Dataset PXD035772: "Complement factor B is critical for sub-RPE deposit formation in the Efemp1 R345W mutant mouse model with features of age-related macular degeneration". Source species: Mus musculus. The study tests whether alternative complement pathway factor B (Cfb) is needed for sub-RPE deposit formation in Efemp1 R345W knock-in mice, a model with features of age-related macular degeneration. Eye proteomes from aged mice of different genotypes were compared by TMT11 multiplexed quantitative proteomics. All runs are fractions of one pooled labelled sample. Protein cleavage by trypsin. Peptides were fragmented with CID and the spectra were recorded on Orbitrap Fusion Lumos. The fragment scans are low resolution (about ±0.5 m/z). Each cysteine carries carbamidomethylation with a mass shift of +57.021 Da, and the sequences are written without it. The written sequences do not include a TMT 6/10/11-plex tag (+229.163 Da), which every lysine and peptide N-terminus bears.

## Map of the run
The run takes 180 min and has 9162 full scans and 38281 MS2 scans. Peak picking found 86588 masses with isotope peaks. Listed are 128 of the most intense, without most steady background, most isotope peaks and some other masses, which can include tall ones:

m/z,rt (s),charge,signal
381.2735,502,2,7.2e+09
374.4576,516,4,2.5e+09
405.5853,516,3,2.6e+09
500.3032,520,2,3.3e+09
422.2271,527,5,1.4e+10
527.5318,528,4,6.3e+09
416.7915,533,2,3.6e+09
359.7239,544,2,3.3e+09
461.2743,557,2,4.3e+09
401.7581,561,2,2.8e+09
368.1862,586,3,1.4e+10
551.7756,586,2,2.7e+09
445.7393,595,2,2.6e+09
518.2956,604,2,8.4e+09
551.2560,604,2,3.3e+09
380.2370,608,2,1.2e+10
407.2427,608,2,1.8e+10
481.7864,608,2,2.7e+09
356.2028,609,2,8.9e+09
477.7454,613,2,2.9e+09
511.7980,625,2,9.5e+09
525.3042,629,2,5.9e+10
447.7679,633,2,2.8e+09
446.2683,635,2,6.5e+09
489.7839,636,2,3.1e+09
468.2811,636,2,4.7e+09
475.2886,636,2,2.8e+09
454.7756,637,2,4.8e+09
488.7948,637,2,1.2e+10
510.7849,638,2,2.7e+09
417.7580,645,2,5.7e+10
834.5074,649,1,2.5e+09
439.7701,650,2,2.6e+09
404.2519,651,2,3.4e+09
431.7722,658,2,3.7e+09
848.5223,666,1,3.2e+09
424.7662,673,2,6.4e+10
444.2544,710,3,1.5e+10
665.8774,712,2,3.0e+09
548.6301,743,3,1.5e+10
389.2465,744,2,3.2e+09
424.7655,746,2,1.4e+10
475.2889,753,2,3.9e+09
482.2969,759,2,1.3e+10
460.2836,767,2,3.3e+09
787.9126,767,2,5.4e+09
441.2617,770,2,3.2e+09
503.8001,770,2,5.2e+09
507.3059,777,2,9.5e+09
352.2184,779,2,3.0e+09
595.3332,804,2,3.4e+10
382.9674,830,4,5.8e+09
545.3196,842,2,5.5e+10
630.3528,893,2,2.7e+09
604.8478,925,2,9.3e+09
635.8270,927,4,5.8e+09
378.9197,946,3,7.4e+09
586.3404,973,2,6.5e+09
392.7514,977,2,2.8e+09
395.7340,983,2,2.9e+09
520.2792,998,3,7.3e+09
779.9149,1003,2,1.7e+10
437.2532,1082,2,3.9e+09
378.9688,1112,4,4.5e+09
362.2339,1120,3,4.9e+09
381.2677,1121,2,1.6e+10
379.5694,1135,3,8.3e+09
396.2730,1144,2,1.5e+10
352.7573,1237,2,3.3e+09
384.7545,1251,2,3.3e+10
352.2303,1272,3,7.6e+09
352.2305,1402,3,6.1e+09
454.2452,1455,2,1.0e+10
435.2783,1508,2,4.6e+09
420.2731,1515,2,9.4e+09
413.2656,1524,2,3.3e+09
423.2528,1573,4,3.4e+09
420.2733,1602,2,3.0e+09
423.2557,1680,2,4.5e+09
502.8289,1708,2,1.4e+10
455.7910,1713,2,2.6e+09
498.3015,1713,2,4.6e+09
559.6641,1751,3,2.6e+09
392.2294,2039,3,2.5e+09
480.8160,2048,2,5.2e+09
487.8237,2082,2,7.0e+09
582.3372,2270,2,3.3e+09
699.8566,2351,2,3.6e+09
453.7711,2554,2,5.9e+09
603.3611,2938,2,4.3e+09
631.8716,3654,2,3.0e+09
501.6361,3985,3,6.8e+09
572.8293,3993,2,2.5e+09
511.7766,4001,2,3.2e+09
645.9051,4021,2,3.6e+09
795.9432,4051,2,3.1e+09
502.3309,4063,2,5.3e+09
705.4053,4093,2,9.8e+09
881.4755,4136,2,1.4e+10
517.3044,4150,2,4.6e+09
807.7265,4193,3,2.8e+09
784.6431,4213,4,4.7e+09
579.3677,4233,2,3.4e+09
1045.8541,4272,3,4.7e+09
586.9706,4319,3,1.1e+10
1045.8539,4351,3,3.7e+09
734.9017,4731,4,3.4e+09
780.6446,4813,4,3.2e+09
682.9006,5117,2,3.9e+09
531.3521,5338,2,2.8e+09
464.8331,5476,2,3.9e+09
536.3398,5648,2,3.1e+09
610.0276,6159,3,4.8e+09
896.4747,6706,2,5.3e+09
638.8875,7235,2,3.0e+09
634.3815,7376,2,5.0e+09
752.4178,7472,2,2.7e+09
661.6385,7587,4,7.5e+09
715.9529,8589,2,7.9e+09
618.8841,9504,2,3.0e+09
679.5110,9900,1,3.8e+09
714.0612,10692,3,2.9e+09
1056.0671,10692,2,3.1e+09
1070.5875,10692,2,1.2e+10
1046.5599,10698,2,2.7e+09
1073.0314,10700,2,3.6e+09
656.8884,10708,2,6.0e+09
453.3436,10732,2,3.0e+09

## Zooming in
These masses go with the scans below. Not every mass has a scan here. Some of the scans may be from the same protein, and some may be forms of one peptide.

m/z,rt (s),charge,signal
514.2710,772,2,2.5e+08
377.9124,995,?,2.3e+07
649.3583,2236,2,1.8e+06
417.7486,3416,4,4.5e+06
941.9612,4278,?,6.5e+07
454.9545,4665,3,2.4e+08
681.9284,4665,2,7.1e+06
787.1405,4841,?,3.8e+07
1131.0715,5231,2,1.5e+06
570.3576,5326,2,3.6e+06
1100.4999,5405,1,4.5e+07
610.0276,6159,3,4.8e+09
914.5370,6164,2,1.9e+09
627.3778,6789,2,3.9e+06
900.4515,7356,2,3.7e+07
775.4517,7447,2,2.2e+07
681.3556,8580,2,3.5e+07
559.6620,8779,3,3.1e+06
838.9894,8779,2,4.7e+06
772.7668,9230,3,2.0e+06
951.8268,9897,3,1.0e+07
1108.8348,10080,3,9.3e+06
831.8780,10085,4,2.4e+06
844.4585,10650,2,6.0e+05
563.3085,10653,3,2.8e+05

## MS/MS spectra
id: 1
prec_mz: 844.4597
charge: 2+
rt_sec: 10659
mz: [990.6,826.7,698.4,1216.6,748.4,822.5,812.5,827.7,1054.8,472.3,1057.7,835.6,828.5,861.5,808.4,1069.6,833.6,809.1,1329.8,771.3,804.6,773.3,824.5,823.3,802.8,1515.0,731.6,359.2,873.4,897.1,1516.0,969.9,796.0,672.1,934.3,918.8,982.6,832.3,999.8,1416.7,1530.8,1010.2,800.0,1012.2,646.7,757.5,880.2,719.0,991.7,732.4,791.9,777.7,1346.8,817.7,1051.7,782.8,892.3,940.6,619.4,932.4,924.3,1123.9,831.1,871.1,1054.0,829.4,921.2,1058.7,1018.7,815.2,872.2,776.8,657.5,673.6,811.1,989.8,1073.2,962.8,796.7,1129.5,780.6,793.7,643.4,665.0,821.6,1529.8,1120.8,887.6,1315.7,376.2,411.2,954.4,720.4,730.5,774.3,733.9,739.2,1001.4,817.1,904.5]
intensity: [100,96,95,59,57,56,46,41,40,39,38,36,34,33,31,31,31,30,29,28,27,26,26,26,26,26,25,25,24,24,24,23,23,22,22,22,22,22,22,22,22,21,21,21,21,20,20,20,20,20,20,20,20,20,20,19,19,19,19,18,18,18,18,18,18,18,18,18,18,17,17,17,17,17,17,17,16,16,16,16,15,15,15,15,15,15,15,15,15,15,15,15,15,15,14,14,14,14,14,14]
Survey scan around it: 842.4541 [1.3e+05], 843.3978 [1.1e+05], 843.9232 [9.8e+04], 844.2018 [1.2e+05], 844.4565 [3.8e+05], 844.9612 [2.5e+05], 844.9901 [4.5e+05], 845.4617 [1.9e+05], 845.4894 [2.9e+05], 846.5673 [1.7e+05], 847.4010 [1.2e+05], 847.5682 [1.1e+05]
Peptide: ELFELEPEVTPR (0.99)
Marked peaks:
698.4: y(6)
940.6: y(8) +LE
1069.6: y(9) +E
1216.6: y(10) +F
1329.8: y(11) +L
359.2: b(1) +E
619.4: b(3) +LF
748.4: b(4) +E
861.5: b(5) +L
990.6: b(6) +E
1315.7: b(9) +PEV
1416.7: b(10) +T
730.5: b(4)-H2O
720.4: a(4)
472.3: y(4) or b(2)
835.6: parent-H2O^2
991.7: b(6) isotope

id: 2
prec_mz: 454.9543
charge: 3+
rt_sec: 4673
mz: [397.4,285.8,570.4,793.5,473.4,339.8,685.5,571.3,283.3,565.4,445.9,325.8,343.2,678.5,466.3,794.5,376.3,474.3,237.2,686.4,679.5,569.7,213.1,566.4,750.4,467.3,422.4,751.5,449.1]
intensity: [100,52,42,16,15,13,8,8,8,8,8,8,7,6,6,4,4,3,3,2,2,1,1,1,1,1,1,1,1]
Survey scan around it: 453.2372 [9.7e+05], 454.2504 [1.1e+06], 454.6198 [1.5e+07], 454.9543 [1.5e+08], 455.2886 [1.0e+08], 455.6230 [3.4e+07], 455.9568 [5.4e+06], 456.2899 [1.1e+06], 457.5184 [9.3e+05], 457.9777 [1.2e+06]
Peptide: VHVIDPPK (0.99)
Marked peaks:
376.3: y(1) +K
473.4: y(2) +P
237.2: y(2)^2
570.4: y(3) +P
285.8: y(3)^2
685.5: y(4) +D
343.2: y(4)^2
466.3: b(2) +VH
565.4: b(3) +V
283.3: b(3)^2
678.5: b(4) +I
339.8: b(4)^2
793.5: b(5) +D
397.4: b(5)^2
445.9: b(6)^2 +P
467.3: b(2) isotope
474.3: y(2) isotope
566.4: b(3) isotope
571.3: y(3) isotope
679.5: b(4) isotope
686.4: y(4) isotope
794.5: b(5) isotope

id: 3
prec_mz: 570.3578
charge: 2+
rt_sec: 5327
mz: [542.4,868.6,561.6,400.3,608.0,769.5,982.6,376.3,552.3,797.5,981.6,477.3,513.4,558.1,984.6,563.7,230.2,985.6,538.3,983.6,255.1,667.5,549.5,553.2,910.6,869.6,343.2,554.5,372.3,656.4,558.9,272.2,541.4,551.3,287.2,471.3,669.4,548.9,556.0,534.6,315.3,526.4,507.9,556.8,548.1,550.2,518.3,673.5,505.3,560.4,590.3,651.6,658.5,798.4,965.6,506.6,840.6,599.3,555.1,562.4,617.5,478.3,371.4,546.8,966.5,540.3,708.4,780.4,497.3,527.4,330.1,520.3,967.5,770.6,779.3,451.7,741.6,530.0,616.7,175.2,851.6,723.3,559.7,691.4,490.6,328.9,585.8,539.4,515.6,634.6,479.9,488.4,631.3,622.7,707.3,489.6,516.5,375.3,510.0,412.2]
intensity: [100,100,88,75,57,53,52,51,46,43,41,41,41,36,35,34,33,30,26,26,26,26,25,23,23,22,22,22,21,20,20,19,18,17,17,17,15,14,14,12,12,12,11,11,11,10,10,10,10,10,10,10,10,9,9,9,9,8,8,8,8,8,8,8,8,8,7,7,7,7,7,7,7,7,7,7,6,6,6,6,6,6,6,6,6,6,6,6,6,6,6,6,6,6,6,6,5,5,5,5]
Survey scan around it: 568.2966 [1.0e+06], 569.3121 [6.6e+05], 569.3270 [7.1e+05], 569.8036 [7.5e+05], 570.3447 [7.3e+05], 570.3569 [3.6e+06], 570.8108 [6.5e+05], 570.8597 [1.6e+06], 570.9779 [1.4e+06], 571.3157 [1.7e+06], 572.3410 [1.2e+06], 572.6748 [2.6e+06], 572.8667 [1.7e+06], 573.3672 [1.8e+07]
Peptide: LQQGLVPR (0.98)
Marked peaks:
175.2: y(1) +R
272.2: y(2) +P
371.4: y(3) +V
541.4: y(5) +GL
669.4: y(6) +Q
797.5: y(7) +Q
343.2: b(1) +L
471.3: b(2) +Q
599.3: b(3) +Q
656.4: b(4) +G
769.5: b(5) +L
868.6: b(6) +V
965.6: b(7) +P
255.1: y(2)-NH3
780.4: y(7)-NH3
851.6: b(6)-NH3
315.3: a(1)
561.6: parent-H2O^2
770.6: b(5) isotope
798.4: y(7) isotope
869.6: b(6) isotope

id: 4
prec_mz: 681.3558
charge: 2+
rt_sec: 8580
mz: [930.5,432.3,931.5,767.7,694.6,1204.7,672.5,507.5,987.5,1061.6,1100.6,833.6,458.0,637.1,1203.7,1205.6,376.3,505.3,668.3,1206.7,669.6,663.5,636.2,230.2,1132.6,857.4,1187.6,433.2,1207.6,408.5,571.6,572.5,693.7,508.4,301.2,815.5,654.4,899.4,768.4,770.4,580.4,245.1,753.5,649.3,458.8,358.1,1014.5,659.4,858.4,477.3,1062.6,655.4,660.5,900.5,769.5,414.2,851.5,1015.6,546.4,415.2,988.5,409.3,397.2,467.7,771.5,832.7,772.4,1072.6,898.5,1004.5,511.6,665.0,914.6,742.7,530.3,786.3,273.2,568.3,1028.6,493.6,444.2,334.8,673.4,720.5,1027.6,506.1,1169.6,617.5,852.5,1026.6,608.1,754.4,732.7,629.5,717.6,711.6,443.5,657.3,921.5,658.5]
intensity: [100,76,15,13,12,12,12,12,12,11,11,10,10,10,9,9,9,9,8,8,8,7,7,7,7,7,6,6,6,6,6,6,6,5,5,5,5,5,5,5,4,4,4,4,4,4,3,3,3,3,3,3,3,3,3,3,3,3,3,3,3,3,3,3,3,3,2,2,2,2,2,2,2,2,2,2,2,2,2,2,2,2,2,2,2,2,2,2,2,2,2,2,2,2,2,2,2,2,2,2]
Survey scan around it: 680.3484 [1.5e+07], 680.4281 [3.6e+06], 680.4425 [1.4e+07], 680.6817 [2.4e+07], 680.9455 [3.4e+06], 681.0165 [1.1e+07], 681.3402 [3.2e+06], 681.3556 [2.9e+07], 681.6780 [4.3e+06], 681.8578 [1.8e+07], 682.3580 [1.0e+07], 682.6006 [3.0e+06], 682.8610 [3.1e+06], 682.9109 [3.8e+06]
Peptide: AGFYFDGISR (0.99)
Marked peaks:
432.3: y(4)
694.6: y(6) +FD
857.4: y(7) +Y
1004.5: y(8) +F
1061.6: y(9) +G
301.2: b(1) +A
505.3: b(3) +GF
668.3: b(4) +Y
815.5: b(5) +F
930.5: b(6) +D
987.5: b(7) +G
1100.6: b(8) +I
1187.6: b(9) +S
245.1: y(2)-NH3
414.2: y(4)-H2O
530.3: y(5)-NH3
1169.6: b(9)-H2O
273.2: a(1)
477.3: a(3)
1072.6: a(8)
672.5: parent-H2O^2
433.2: y(4) isotope
858.4: y(7) isotope
931.5: b(6) isotope
988.5: b(7) isotope
1062.6: y(9) isotope

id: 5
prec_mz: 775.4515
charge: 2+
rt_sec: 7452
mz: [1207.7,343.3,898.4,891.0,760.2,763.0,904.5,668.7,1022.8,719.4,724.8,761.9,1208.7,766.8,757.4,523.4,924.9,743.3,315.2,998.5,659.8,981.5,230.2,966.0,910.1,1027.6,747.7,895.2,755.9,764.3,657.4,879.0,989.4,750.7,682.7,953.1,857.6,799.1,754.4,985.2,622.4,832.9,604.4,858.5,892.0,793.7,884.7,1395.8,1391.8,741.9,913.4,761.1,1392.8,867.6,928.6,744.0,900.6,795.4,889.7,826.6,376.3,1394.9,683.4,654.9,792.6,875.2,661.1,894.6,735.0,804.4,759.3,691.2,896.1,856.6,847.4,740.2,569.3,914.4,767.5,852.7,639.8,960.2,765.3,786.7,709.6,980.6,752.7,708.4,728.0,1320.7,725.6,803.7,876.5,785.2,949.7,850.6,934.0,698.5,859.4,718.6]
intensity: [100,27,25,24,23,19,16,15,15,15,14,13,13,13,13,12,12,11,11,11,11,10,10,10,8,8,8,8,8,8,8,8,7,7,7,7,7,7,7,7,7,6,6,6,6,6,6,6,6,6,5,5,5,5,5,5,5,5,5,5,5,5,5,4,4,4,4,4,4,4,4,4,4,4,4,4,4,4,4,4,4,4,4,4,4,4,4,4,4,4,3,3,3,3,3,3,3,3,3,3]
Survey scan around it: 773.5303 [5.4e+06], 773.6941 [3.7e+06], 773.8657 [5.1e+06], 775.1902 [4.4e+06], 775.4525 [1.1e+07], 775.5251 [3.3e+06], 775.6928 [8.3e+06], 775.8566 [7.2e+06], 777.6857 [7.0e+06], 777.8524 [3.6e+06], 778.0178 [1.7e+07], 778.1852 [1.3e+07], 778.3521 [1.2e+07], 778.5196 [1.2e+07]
Peptide: IPENSSAVFK (0.98)
Marked peaks:
376.3: y(1) +K
523.4: y(2) +F
622.4: y(3) +V
867.6: y(6) +SSA
981.5: y(7) +N
1207.7: y(9) +PE
343.3: b(1) +I
569.3: b(3) +PE
683.4: b(4) +N
857.6: b(6) +SS
928.6: b(7) +A
1027.6: b(8) +V
850.6: y(6)-NH3
315.2: a(1)
766.8: parent-H2O^2
1208.7: y(9) isotope

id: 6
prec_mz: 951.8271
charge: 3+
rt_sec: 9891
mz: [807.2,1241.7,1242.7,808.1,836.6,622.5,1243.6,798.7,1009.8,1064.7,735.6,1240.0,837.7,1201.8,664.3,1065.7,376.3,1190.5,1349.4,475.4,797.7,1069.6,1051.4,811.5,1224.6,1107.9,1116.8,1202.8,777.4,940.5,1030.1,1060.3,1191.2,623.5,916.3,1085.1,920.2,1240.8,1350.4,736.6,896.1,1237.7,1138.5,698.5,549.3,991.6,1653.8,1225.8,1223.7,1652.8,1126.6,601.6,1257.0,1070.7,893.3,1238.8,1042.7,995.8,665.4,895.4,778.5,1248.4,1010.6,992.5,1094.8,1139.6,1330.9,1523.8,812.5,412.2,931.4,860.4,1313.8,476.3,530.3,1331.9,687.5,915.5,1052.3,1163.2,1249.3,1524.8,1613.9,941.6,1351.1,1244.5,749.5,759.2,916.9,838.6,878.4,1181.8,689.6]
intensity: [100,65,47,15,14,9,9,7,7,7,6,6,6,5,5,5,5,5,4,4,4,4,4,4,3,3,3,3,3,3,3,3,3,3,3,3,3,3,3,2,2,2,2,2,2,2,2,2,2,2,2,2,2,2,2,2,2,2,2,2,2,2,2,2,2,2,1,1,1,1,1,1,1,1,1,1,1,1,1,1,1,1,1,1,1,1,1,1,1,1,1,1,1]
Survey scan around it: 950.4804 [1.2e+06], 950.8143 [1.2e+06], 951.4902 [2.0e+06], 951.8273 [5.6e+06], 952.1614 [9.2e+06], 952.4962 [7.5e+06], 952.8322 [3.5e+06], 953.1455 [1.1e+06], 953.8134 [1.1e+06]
Peptide: ENGPALEEGDPGQEHDITLFVK (0.99)
Marked peaks:
376.3: y(1) +K
475.4: y(2) +V
622.5: y(3) +F
735.6: y(4) +L
836.6: y(5) +T
1064.7: y(7) +DI
1201.8: y(8) +H
807.2: y(12)^2
1191.2: y(20)^2
811.5: b(6)
940.5: b(7) +E
1069.6: b(8) +E
1241.7: b(10) +GD
1009.8: b(17)^2
1060.3: b(18)^2 +T
1116.8: b(19)^2 +L
1224.6: b(10)-NH3
476.3: y(2) isotope
623.5: y(3) isotope
736.6: y(4) isotope
812.5: b(6) isotope
837.7: y(5) isotope
941.6: b(7) isotope
1065.7: y(7) isotope
1070.7: b(8) isotope
1202.8: y(8) isotope
1225.8: b(10)-NH3 isotope
1242.7: b(10) isotope

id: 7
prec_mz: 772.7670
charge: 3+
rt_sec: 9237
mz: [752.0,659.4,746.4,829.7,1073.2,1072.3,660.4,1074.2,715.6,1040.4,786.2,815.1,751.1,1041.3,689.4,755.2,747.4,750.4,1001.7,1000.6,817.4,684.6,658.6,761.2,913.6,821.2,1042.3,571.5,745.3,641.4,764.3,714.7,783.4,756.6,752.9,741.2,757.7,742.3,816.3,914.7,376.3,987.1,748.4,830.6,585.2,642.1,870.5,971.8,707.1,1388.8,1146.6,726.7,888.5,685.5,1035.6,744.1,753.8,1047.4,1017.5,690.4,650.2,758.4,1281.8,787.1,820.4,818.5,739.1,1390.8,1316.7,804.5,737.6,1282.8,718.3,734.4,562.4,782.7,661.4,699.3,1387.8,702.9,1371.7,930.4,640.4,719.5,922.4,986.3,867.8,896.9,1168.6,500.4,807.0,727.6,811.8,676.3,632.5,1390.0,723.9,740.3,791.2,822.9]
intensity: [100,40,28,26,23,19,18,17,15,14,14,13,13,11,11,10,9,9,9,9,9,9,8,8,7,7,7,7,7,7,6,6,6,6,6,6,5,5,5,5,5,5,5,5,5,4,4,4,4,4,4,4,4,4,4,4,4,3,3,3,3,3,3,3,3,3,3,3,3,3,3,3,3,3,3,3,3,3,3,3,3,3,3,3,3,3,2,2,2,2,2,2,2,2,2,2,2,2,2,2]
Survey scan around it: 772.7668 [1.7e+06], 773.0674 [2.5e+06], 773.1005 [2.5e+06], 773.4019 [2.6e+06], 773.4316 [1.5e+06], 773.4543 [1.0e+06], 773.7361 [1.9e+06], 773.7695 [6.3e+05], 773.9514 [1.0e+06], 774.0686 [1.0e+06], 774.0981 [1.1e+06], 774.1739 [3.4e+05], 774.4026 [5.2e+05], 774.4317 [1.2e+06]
Peptide: EIVLTQSPALM[Oxidation]AASPGEK (0.99)
Marked peaks:
376.3: y(1) +K
562.4: y(3) +GE
659.4: y(4) +P
746.4: y(5) +S
888.5: y(7) +AA
1035.6: y(8) +M[Oxidation]
1316.7: y(11) +PAL
571.5: b(3) +EIV
684.6: b(4) +L
913.6: b(6) +TQ
1000.6: b(7) +S
1281.8: b(10) +PAL
750.4: b(12)^2 +M[Oxidation]A
786.2: b(13)^2 +A
829.7: b(14)^2 +S
870.5: y(7)-H2O
660.4: y(4) isotope
685.5: b(4) isotope
747.4: y(5) isotope
914.7: b(6) isotope
1282.8: b(10) isotope

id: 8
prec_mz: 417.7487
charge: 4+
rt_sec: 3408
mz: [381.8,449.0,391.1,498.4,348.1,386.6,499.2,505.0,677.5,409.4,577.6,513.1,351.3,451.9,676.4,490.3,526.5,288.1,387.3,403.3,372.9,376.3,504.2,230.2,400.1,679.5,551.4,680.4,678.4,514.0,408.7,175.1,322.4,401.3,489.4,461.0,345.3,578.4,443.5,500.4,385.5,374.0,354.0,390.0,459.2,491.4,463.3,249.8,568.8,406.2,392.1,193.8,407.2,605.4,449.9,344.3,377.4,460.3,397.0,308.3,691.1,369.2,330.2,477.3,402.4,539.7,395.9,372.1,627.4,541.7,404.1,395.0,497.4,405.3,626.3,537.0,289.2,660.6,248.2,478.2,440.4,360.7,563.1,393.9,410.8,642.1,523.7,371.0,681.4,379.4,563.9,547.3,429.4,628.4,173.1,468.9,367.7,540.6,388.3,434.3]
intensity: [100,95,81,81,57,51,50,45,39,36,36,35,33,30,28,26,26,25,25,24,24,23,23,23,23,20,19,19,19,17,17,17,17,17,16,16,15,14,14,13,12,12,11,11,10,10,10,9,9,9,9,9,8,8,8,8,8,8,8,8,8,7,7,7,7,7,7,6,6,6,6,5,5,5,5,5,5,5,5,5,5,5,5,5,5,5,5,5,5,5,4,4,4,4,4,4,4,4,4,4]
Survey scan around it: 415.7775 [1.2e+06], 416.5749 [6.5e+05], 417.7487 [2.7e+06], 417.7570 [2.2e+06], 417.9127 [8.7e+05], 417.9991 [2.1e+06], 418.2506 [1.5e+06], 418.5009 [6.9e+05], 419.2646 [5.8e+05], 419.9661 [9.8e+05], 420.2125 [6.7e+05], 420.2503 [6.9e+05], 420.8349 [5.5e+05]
Peptide: RQEELREPLLR (0.99)
Marked peaks:
175.1: y(1) +R
288.1: y(2) +L
498.4: y(4) +PL
627.4: y(5) +E
449.0: y(7)^2 +LR
193.8: b(1)^2 +R
322.4: b(3)^2 +QE
443.5: b(5)^2 +EL
348.1: b(6)^3 +R
391.1: b(7)^3 +E

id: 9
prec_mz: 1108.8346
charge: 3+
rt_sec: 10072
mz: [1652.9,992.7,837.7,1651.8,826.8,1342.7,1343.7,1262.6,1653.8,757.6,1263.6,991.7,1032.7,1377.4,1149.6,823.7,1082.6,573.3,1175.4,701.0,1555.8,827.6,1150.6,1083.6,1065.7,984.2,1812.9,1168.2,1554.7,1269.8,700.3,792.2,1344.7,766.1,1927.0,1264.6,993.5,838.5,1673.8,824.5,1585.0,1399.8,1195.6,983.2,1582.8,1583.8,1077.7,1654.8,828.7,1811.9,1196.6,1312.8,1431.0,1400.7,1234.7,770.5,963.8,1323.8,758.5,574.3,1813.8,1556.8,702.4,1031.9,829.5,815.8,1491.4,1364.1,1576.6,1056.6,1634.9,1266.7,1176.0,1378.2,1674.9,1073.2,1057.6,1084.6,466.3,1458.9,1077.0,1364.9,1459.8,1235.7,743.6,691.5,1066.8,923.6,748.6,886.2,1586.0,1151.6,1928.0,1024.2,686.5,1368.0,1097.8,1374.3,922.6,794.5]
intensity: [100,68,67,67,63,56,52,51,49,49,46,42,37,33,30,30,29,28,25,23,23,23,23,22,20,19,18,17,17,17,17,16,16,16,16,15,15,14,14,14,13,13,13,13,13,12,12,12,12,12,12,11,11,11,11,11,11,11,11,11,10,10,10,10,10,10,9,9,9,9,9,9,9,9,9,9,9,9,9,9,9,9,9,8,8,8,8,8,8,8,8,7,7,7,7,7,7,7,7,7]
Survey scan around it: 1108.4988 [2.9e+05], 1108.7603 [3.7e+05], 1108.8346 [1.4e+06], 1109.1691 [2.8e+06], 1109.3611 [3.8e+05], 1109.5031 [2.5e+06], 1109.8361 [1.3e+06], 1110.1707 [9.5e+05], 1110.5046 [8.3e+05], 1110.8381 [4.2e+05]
Peptide: DIDECETGIHNCPPDFICQNTLGSFR (0.99)
Marked peaks:
466.3: y(4)
794.5: y(7) +NTL
922.6: y(8) +Q
1082.6: y(9) +C
1195.6: y(10) +I
1342.7: y(11) +F
1554.7: y(13) +PD
1651.8: y(14) +P
826.8: y(14)^2
1811.9: y(15) +C
963.8: y(16)^2 +N
1031.9: y(17)^2 +H
573.3: b(3) +DID
702.4: b(4) +E
1149.6: b(8)
1262.6: b(9) +I
1399.8: b(10) +H
700.3: b(10)^2
757.6: b(11)^2 +N
1673.8: b(12) +C
837.7: b(12)^2
886.2: b(13)^2 +P
1065.7: b(16)^2 +PDF
1458.9: b(23)^2
1056.6: b(16)-H2O^2
1234.7: a(9)
574.3: b(3) isotope
1083.6: y(9) isotope
1150.6: b(8) isotope
1196.6: y(10) isotope
1263.6: b(9) isotope
1343.7: y(11) isotope
1400.7: b(10) isotope
1674.9: b(12) isotope

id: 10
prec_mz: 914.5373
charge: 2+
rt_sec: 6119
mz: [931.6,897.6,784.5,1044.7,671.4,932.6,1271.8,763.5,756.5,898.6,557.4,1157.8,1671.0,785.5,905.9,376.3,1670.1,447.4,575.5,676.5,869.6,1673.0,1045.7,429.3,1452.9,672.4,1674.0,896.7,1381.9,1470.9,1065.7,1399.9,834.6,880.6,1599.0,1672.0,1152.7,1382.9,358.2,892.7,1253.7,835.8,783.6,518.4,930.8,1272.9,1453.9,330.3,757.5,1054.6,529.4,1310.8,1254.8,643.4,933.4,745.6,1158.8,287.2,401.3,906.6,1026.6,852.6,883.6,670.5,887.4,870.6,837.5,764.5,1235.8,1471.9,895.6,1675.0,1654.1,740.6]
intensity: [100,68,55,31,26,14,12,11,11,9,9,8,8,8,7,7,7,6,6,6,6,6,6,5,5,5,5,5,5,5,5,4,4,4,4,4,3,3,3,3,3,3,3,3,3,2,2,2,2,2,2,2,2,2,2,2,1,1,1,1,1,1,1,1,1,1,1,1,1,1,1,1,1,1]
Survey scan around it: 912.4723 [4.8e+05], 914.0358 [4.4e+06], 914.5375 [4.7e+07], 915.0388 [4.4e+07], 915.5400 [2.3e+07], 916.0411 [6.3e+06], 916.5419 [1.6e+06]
Peptide: GAAQNIIPASTGAAK (0.99)
Marked peaks:
376.3: y(1) +K
447.4: y(2) +A
518.4: y(3) +A
575.5: y(4) +G
676.5: y(5) +T
763.5: y(6) +S
834.6: y(7) +A
931.6: y(8) +P
1044.7: y(9) +I
1157.8: y(10) +I
1271.8: y(11) +N
1399.9: y(12) +Q
1470.9: y(13) +A
358.2: b(2) +GA
557.4: b(4) +AQ
671.4: b(5) +N
784.5: b(6) +I
897.6: b(7) +I
1065.7: b(9) +PA
1152.7: b(10) +S
1253.7: b(11) +T
1310.8: b(12) +G
880.6: b(7)-NH3
1235.8: b(11)-H2O
330.3: a(2)
401.3: a(3)
756.5: a(6)
869.6: a(7)
672.4: b(5) isotope
764.5: y(6) isotope
785.5: b(6) isotope
898.6: b(7) isotope
932.6: y(8) isotope
1045.7: y(9) isotope
1158.8: y(10) isotope
1272.9: y(11) isotope
1471.9: y(13) isotope

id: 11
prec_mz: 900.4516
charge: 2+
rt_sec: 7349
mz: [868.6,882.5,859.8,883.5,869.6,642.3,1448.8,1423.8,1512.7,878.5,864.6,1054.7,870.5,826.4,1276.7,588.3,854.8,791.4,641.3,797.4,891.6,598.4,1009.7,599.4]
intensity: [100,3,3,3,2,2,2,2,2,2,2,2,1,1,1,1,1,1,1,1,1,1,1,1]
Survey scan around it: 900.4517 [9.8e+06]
Peptide: M[Oxidation]FSNQGVCTLEIR (0.90)
Marked peaks:
1512.7: b(11)
882.5: a(6)

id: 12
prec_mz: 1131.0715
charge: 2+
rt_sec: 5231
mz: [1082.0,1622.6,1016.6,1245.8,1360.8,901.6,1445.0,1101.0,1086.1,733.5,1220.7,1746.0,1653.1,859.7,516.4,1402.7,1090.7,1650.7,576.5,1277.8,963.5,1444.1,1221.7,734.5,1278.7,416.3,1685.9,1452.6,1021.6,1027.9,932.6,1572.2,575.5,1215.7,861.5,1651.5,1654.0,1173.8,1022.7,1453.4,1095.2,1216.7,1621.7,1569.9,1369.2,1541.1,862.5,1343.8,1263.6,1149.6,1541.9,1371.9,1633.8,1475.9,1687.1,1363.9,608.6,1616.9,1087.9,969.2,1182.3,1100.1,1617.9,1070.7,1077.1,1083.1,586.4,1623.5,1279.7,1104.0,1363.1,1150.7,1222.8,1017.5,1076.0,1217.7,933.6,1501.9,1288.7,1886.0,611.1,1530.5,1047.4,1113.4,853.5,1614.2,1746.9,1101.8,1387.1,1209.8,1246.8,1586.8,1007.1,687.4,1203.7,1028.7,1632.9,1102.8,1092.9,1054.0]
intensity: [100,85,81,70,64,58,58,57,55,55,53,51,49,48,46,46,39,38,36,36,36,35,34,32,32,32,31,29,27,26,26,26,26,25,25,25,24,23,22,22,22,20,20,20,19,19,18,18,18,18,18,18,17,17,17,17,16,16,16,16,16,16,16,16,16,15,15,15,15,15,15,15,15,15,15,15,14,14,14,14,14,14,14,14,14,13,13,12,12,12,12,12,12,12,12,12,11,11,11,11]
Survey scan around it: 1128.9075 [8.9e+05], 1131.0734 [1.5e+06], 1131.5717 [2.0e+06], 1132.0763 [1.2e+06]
Peptide: GGGDGNVDDTGNNPSVSLK (0.99)
Marked peaks:
576.5: y(3) +SLK
859.7: y(6) +PSV
1245.8: y(10)
1360.8: y(11) +D
1475.9: y(12) +D
1746.0: y(15) +GNV
516.4: b(4)
687.4: b(6) +GN
901.6: b(8) +VD
1016.6: b(9) +D
1288.7: b(12) +TGN
1402.7: b(13) +N
1586.8: b(15) +PS
1685.9: b(16) +V
1886.0: b(18) +SL
1070.7: y(8)-NH3
1343.8: y(11)-NH3
1017.5: b(9) isotope
1246.8: y(10) isotope
1687.1: b(16) isotope
1746.9: y(15) isotope

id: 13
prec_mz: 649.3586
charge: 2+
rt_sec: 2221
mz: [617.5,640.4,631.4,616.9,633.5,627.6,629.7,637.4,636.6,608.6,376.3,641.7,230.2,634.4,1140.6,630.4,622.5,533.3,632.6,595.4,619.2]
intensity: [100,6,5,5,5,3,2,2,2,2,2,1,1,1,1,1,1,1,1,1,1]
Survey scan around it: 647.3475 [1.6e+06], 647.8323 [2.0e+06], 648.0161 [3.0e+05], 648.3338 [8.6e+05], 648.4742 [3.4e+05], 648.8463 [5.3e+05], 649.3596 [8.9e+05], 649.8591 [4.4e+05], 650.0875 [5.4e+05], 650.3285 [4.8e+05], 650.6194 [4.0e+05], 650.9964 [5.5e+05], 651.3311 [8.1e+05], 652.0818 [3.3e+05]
Peptide: SSEEM[Oxidation]IK (0.90)
Marked peaks:
636.6: y(3) +M[Oxidation]IK
533.3: b(3) +SSE
640.4: parent-H2O^2

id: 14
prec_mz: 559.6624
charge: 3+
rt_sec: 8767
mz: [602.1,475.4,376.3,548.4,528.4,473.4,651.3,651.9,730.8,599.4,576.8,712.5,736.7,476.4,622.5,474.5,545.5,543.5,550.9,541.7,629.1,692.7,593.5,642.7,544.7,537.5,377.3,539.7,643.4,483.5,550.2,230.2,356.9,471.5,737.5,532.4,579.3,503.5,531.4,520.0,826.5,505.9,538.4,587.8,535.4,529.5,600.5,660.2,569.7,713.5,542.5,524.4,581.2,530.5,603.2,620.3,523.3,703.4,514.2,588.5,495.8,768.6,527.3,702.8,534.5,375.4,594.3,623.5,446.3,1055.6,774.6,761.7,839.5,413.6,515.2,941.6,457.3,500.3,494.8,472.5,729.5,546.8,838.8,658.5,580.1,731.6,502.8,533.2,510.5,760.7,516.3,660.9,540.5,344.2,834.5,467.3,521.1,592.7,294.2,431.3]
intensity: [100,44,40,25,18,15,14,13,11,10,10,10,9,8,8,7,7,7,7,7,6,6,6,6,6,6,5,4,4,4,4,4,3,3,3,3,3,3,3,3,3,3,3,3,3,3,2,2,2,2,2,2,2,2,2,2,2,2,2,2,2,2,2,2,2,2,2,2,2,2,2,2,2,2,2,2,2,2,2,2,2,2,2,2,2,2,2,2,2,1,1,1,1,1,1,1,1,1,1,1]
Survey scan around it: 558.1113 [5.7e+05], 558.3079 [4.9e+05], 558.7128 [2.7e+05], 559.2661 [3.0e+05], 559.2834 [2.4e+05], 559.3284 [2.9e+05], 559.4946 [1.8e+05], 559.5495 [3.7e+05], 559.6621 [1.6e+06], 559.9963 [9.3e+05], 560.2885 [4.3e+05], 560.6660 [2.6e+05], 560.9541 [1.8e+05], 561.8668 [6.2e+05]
Peptide: GAGIALNDNFVK (0.99)
Marked peaks:
376.3: y(1) +K
475.4: y(2) +V
622.5: y(3) +F
736.7: y(4) +N
483.5: y(6)^2 +ND
599.4: b(5)
712.5: b(6) +L
356.9: b(6)^2
826.5: b(7) +N
602.1: b(10)^2 +DNF
651.3: b(11)^2 +V
528.4: b(4) or b(9)^2
377.3: y(1) isotope
476.4: y(2) isotope
600.5: b(5) isotope
623.5: y(3) isotope
713.5: b(6) isotope

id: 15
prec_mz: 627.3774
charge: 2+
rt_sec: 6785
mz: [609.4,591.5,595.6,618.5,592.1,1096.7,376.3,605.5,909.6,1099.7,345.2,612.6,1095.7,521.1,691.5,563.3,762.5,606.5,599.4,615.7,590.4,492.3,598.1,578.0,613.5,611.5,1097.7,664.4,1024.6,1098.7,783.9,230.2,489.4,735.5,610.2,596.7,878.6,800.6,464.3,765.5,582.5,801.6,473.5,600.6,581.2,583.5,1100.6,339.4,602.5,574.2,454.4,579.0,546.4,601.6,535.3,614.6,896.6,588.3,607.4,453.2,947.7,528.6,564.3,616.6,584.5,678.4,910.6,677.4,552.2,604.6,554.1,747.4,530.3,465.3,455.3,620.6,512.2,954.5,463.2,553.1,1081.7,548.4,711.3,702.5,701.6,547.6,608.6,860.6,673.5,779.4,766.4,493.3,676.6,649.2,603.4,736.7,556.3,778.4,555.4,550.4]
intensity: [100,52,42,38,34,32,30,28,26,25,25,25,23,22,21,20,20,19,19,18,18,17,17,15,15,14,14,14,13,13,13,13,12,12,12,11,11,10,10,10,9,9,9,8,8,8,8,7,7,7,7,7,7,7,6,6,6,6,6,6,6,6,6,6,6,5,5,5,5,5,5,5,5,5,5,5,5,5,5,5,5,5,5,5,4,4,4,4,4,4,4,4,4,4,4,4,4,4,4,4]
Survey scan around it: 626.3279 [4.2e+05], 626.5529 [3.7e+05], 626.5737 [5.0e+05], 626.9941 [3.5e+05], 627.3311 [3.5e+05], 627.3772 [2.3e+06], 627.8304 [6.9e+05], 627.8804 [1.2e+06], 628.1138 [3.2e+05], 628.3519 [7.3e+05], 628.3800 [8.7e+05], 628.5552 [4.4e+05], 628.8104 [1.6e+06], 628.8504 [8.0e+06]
Peptide: DFATTLK (0.99)
Marked peaks:
376.3: y(1) +K
489.4: y(2) +L
590.4: y(3) +T
691.5: y(4) +T
762.5: y(5) +A
909.6: y(6) +F
345.2: b(1) +D
492.3: b(2) +F
563.3: b(3) +A
664.4: b(4) +T
765.5: b(5) +T
878.6: b(6) +L
673.5: y(4)-H2O
747.4: b(5)-H2O
860.6: b(6)-H2O
464.3: a(2)
535.3: a(3)
618.5: parent-H2O^2
493.3: b(2) isotope
564.3: b(3) isotope
766.4: b(5) isotope
910.6: y(6) isotope

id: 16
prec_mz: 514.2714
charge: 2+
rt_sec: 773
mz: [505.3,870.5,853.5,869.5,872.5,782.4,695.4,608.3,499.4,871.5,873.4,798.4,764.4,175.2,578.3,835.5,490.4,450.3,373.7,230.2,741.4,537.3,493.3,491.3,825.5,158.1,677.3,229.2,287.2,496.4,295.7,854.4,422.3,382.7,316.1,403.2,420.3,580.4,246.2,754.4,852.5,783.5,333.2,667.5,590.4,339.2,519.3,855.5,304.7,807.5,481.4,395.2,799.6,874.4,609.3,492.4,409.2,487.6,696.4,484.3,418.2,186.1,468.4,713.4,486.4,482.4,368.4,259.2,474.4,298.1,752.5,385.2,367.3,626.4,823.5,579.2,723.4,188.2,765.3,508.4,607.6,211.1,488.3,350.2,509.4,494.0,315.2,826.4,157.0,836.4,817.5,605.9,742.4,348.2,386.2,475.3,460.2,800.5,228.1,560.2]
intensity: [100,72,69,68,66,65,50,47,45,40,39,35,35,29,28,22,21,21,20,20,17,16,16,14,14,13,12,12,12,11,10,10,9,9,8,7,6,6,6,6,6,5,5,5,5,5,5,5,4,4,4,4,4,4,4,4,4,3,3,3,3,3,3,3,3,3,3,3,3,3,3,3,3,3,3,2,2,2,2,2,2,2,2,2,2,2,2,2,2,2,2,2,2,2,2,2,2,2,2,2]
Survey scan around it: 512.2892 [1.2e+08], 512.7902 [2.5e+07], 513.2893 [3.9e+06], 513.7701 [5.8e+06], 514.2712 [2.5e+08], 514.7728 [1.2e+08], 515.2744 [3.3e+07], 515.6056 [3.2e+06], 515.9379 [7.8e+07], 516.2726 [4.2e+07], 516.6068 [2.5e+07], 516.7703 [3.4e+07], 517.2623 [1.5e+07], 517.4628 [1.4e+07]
Peptide: GYSASSAR (0.99)
Marked peaks:
175.2: y(1) +R
246.2: y(2) +A
333.2: y(3) +S
420.3: y(4) +S
491.3: y(5) +A
578.3: y(6) +S
741.4: y(7) +Y
287.2: b(1) +G
450.3: b(2) +Y
537.3: b(3) +S
608.3: b(4) +A
695.4: b(5) +S
782.4: b(6) +S
853.5: b(7) +A
158.1: y(1)-NH3
229.2: y(2)-NH3
316.1: y(3)-NH3
403.2: y(4)-NH3
723.4: y(7)-H2O
519.3: b(3)-H2O
590.4: b(4)-H2O
677.3: b(5)-H2O
764.4: b(6)-H2O
835.5: b(7)-H2O
259.2: a(1)
422.3: a(2)
580.4: a(4)
754.4: a(6)
825.5: a(7)
505.3: parent-H2O^2
492.4: y(5) isotope
579.2: y(6) isotope
609.3: b(4) isotope
696.4: b(5) isotope
742.4: y(7) isotope
765.3: b(6)-H2O isotope
783.5: b(6) isotope
836.4: b(7)-H2O isotope
854.4: b(7) isotope

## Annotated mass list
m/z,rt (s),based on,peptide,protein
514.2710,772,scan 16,GYSASSAR,Krt6a (or a close relative)
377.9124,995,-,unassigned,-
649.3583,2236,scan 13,SSEEM[Oxidation]IK,Synrg (or a close relative)
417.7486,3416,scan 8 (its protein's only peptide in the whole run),RQEELREPLLR,Tchh (rests on one peptide)
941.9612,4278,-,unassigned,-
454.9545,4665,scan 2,VHVIDPPK,Mybpc1
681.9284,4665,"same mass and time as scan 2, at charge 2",VHVIDPPK,Mybpc1
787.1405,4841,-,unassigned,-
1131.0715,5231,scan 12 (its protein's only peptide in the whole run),GGGDGNVDDTGNNPSVSLK,Atrx (rests on one peptide)
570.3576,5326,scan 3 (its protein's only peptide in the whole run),LQQGLVPR,Unc93b1 (rests on one peptide)
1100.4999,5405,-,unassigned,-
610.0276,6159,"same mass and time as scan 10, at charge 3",GAAQNIIPASTGAAK,Gapdh
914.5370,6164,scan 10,GAAQNIIPASTGAAK,Gapdh
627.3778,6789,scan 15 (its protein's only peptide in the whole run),DFATTLK,Drp2 (rests on one peptide)
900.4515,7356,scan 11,M[Oxidation]FSNQGVCTLEIR,Mybpc1
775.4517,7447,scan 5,IPENSSAVFK,Ttn (or a close relative)
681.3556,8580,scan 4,AGFYFDGISR,Fbln1
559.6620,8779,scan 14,GAGIALNDNFVK,Gapdh
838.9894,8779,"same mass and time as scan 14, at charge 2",GAGIALNDNFVK,Gapdh
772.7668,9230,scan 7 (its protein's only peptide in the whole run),EIVLTQSPALM[Oxidation]AASPGEK,Igkv4-53 (rests on one peptide)
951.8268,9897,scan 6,ENGPALEEGDPGQEHDITLFVK,Clic6
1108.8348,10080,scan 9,DIDECETGIHNCPPDFICQNTLGSFR,Fbln1
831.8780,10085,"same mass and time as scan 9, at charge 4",DIDECETGIHNCPPDFICQNTLGSFR,Fbln1
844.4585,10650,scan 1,ELFELEPEVTPR,Ttn
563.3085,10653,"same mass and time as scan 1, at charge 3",ELFELEPEVTPR,Ttn

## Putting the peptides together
- Scans 1 and 5: 2 peptides of Isoform 3 of Titin (Ttn, A2ASS6-3). These scans cover residues 4081-4092 and 5295-5304 of its 5508 residues. 1 of the peptides could also come from a close relative.
- Scans 2 and 11: 2 peptides of Myosin-binding protein C, slow-type (Mybpc1, A0A571BEN1). These scans cover residues 503-510 and 1064-1076 of its 1139 residues.
- Scans 4 and 9: 2 peptides of Fibulin-1 (Fbln1, Q08879). These scans cover residues 264-289 and 388-397 of its 705 residues.
- Scans 10 and 14: 2 peptides of Glyceraldehyde-3-phosphate dehydrogenase (Gapdh, P16858). These scans cover residues 199-213 and 296-307 of its 333 residues.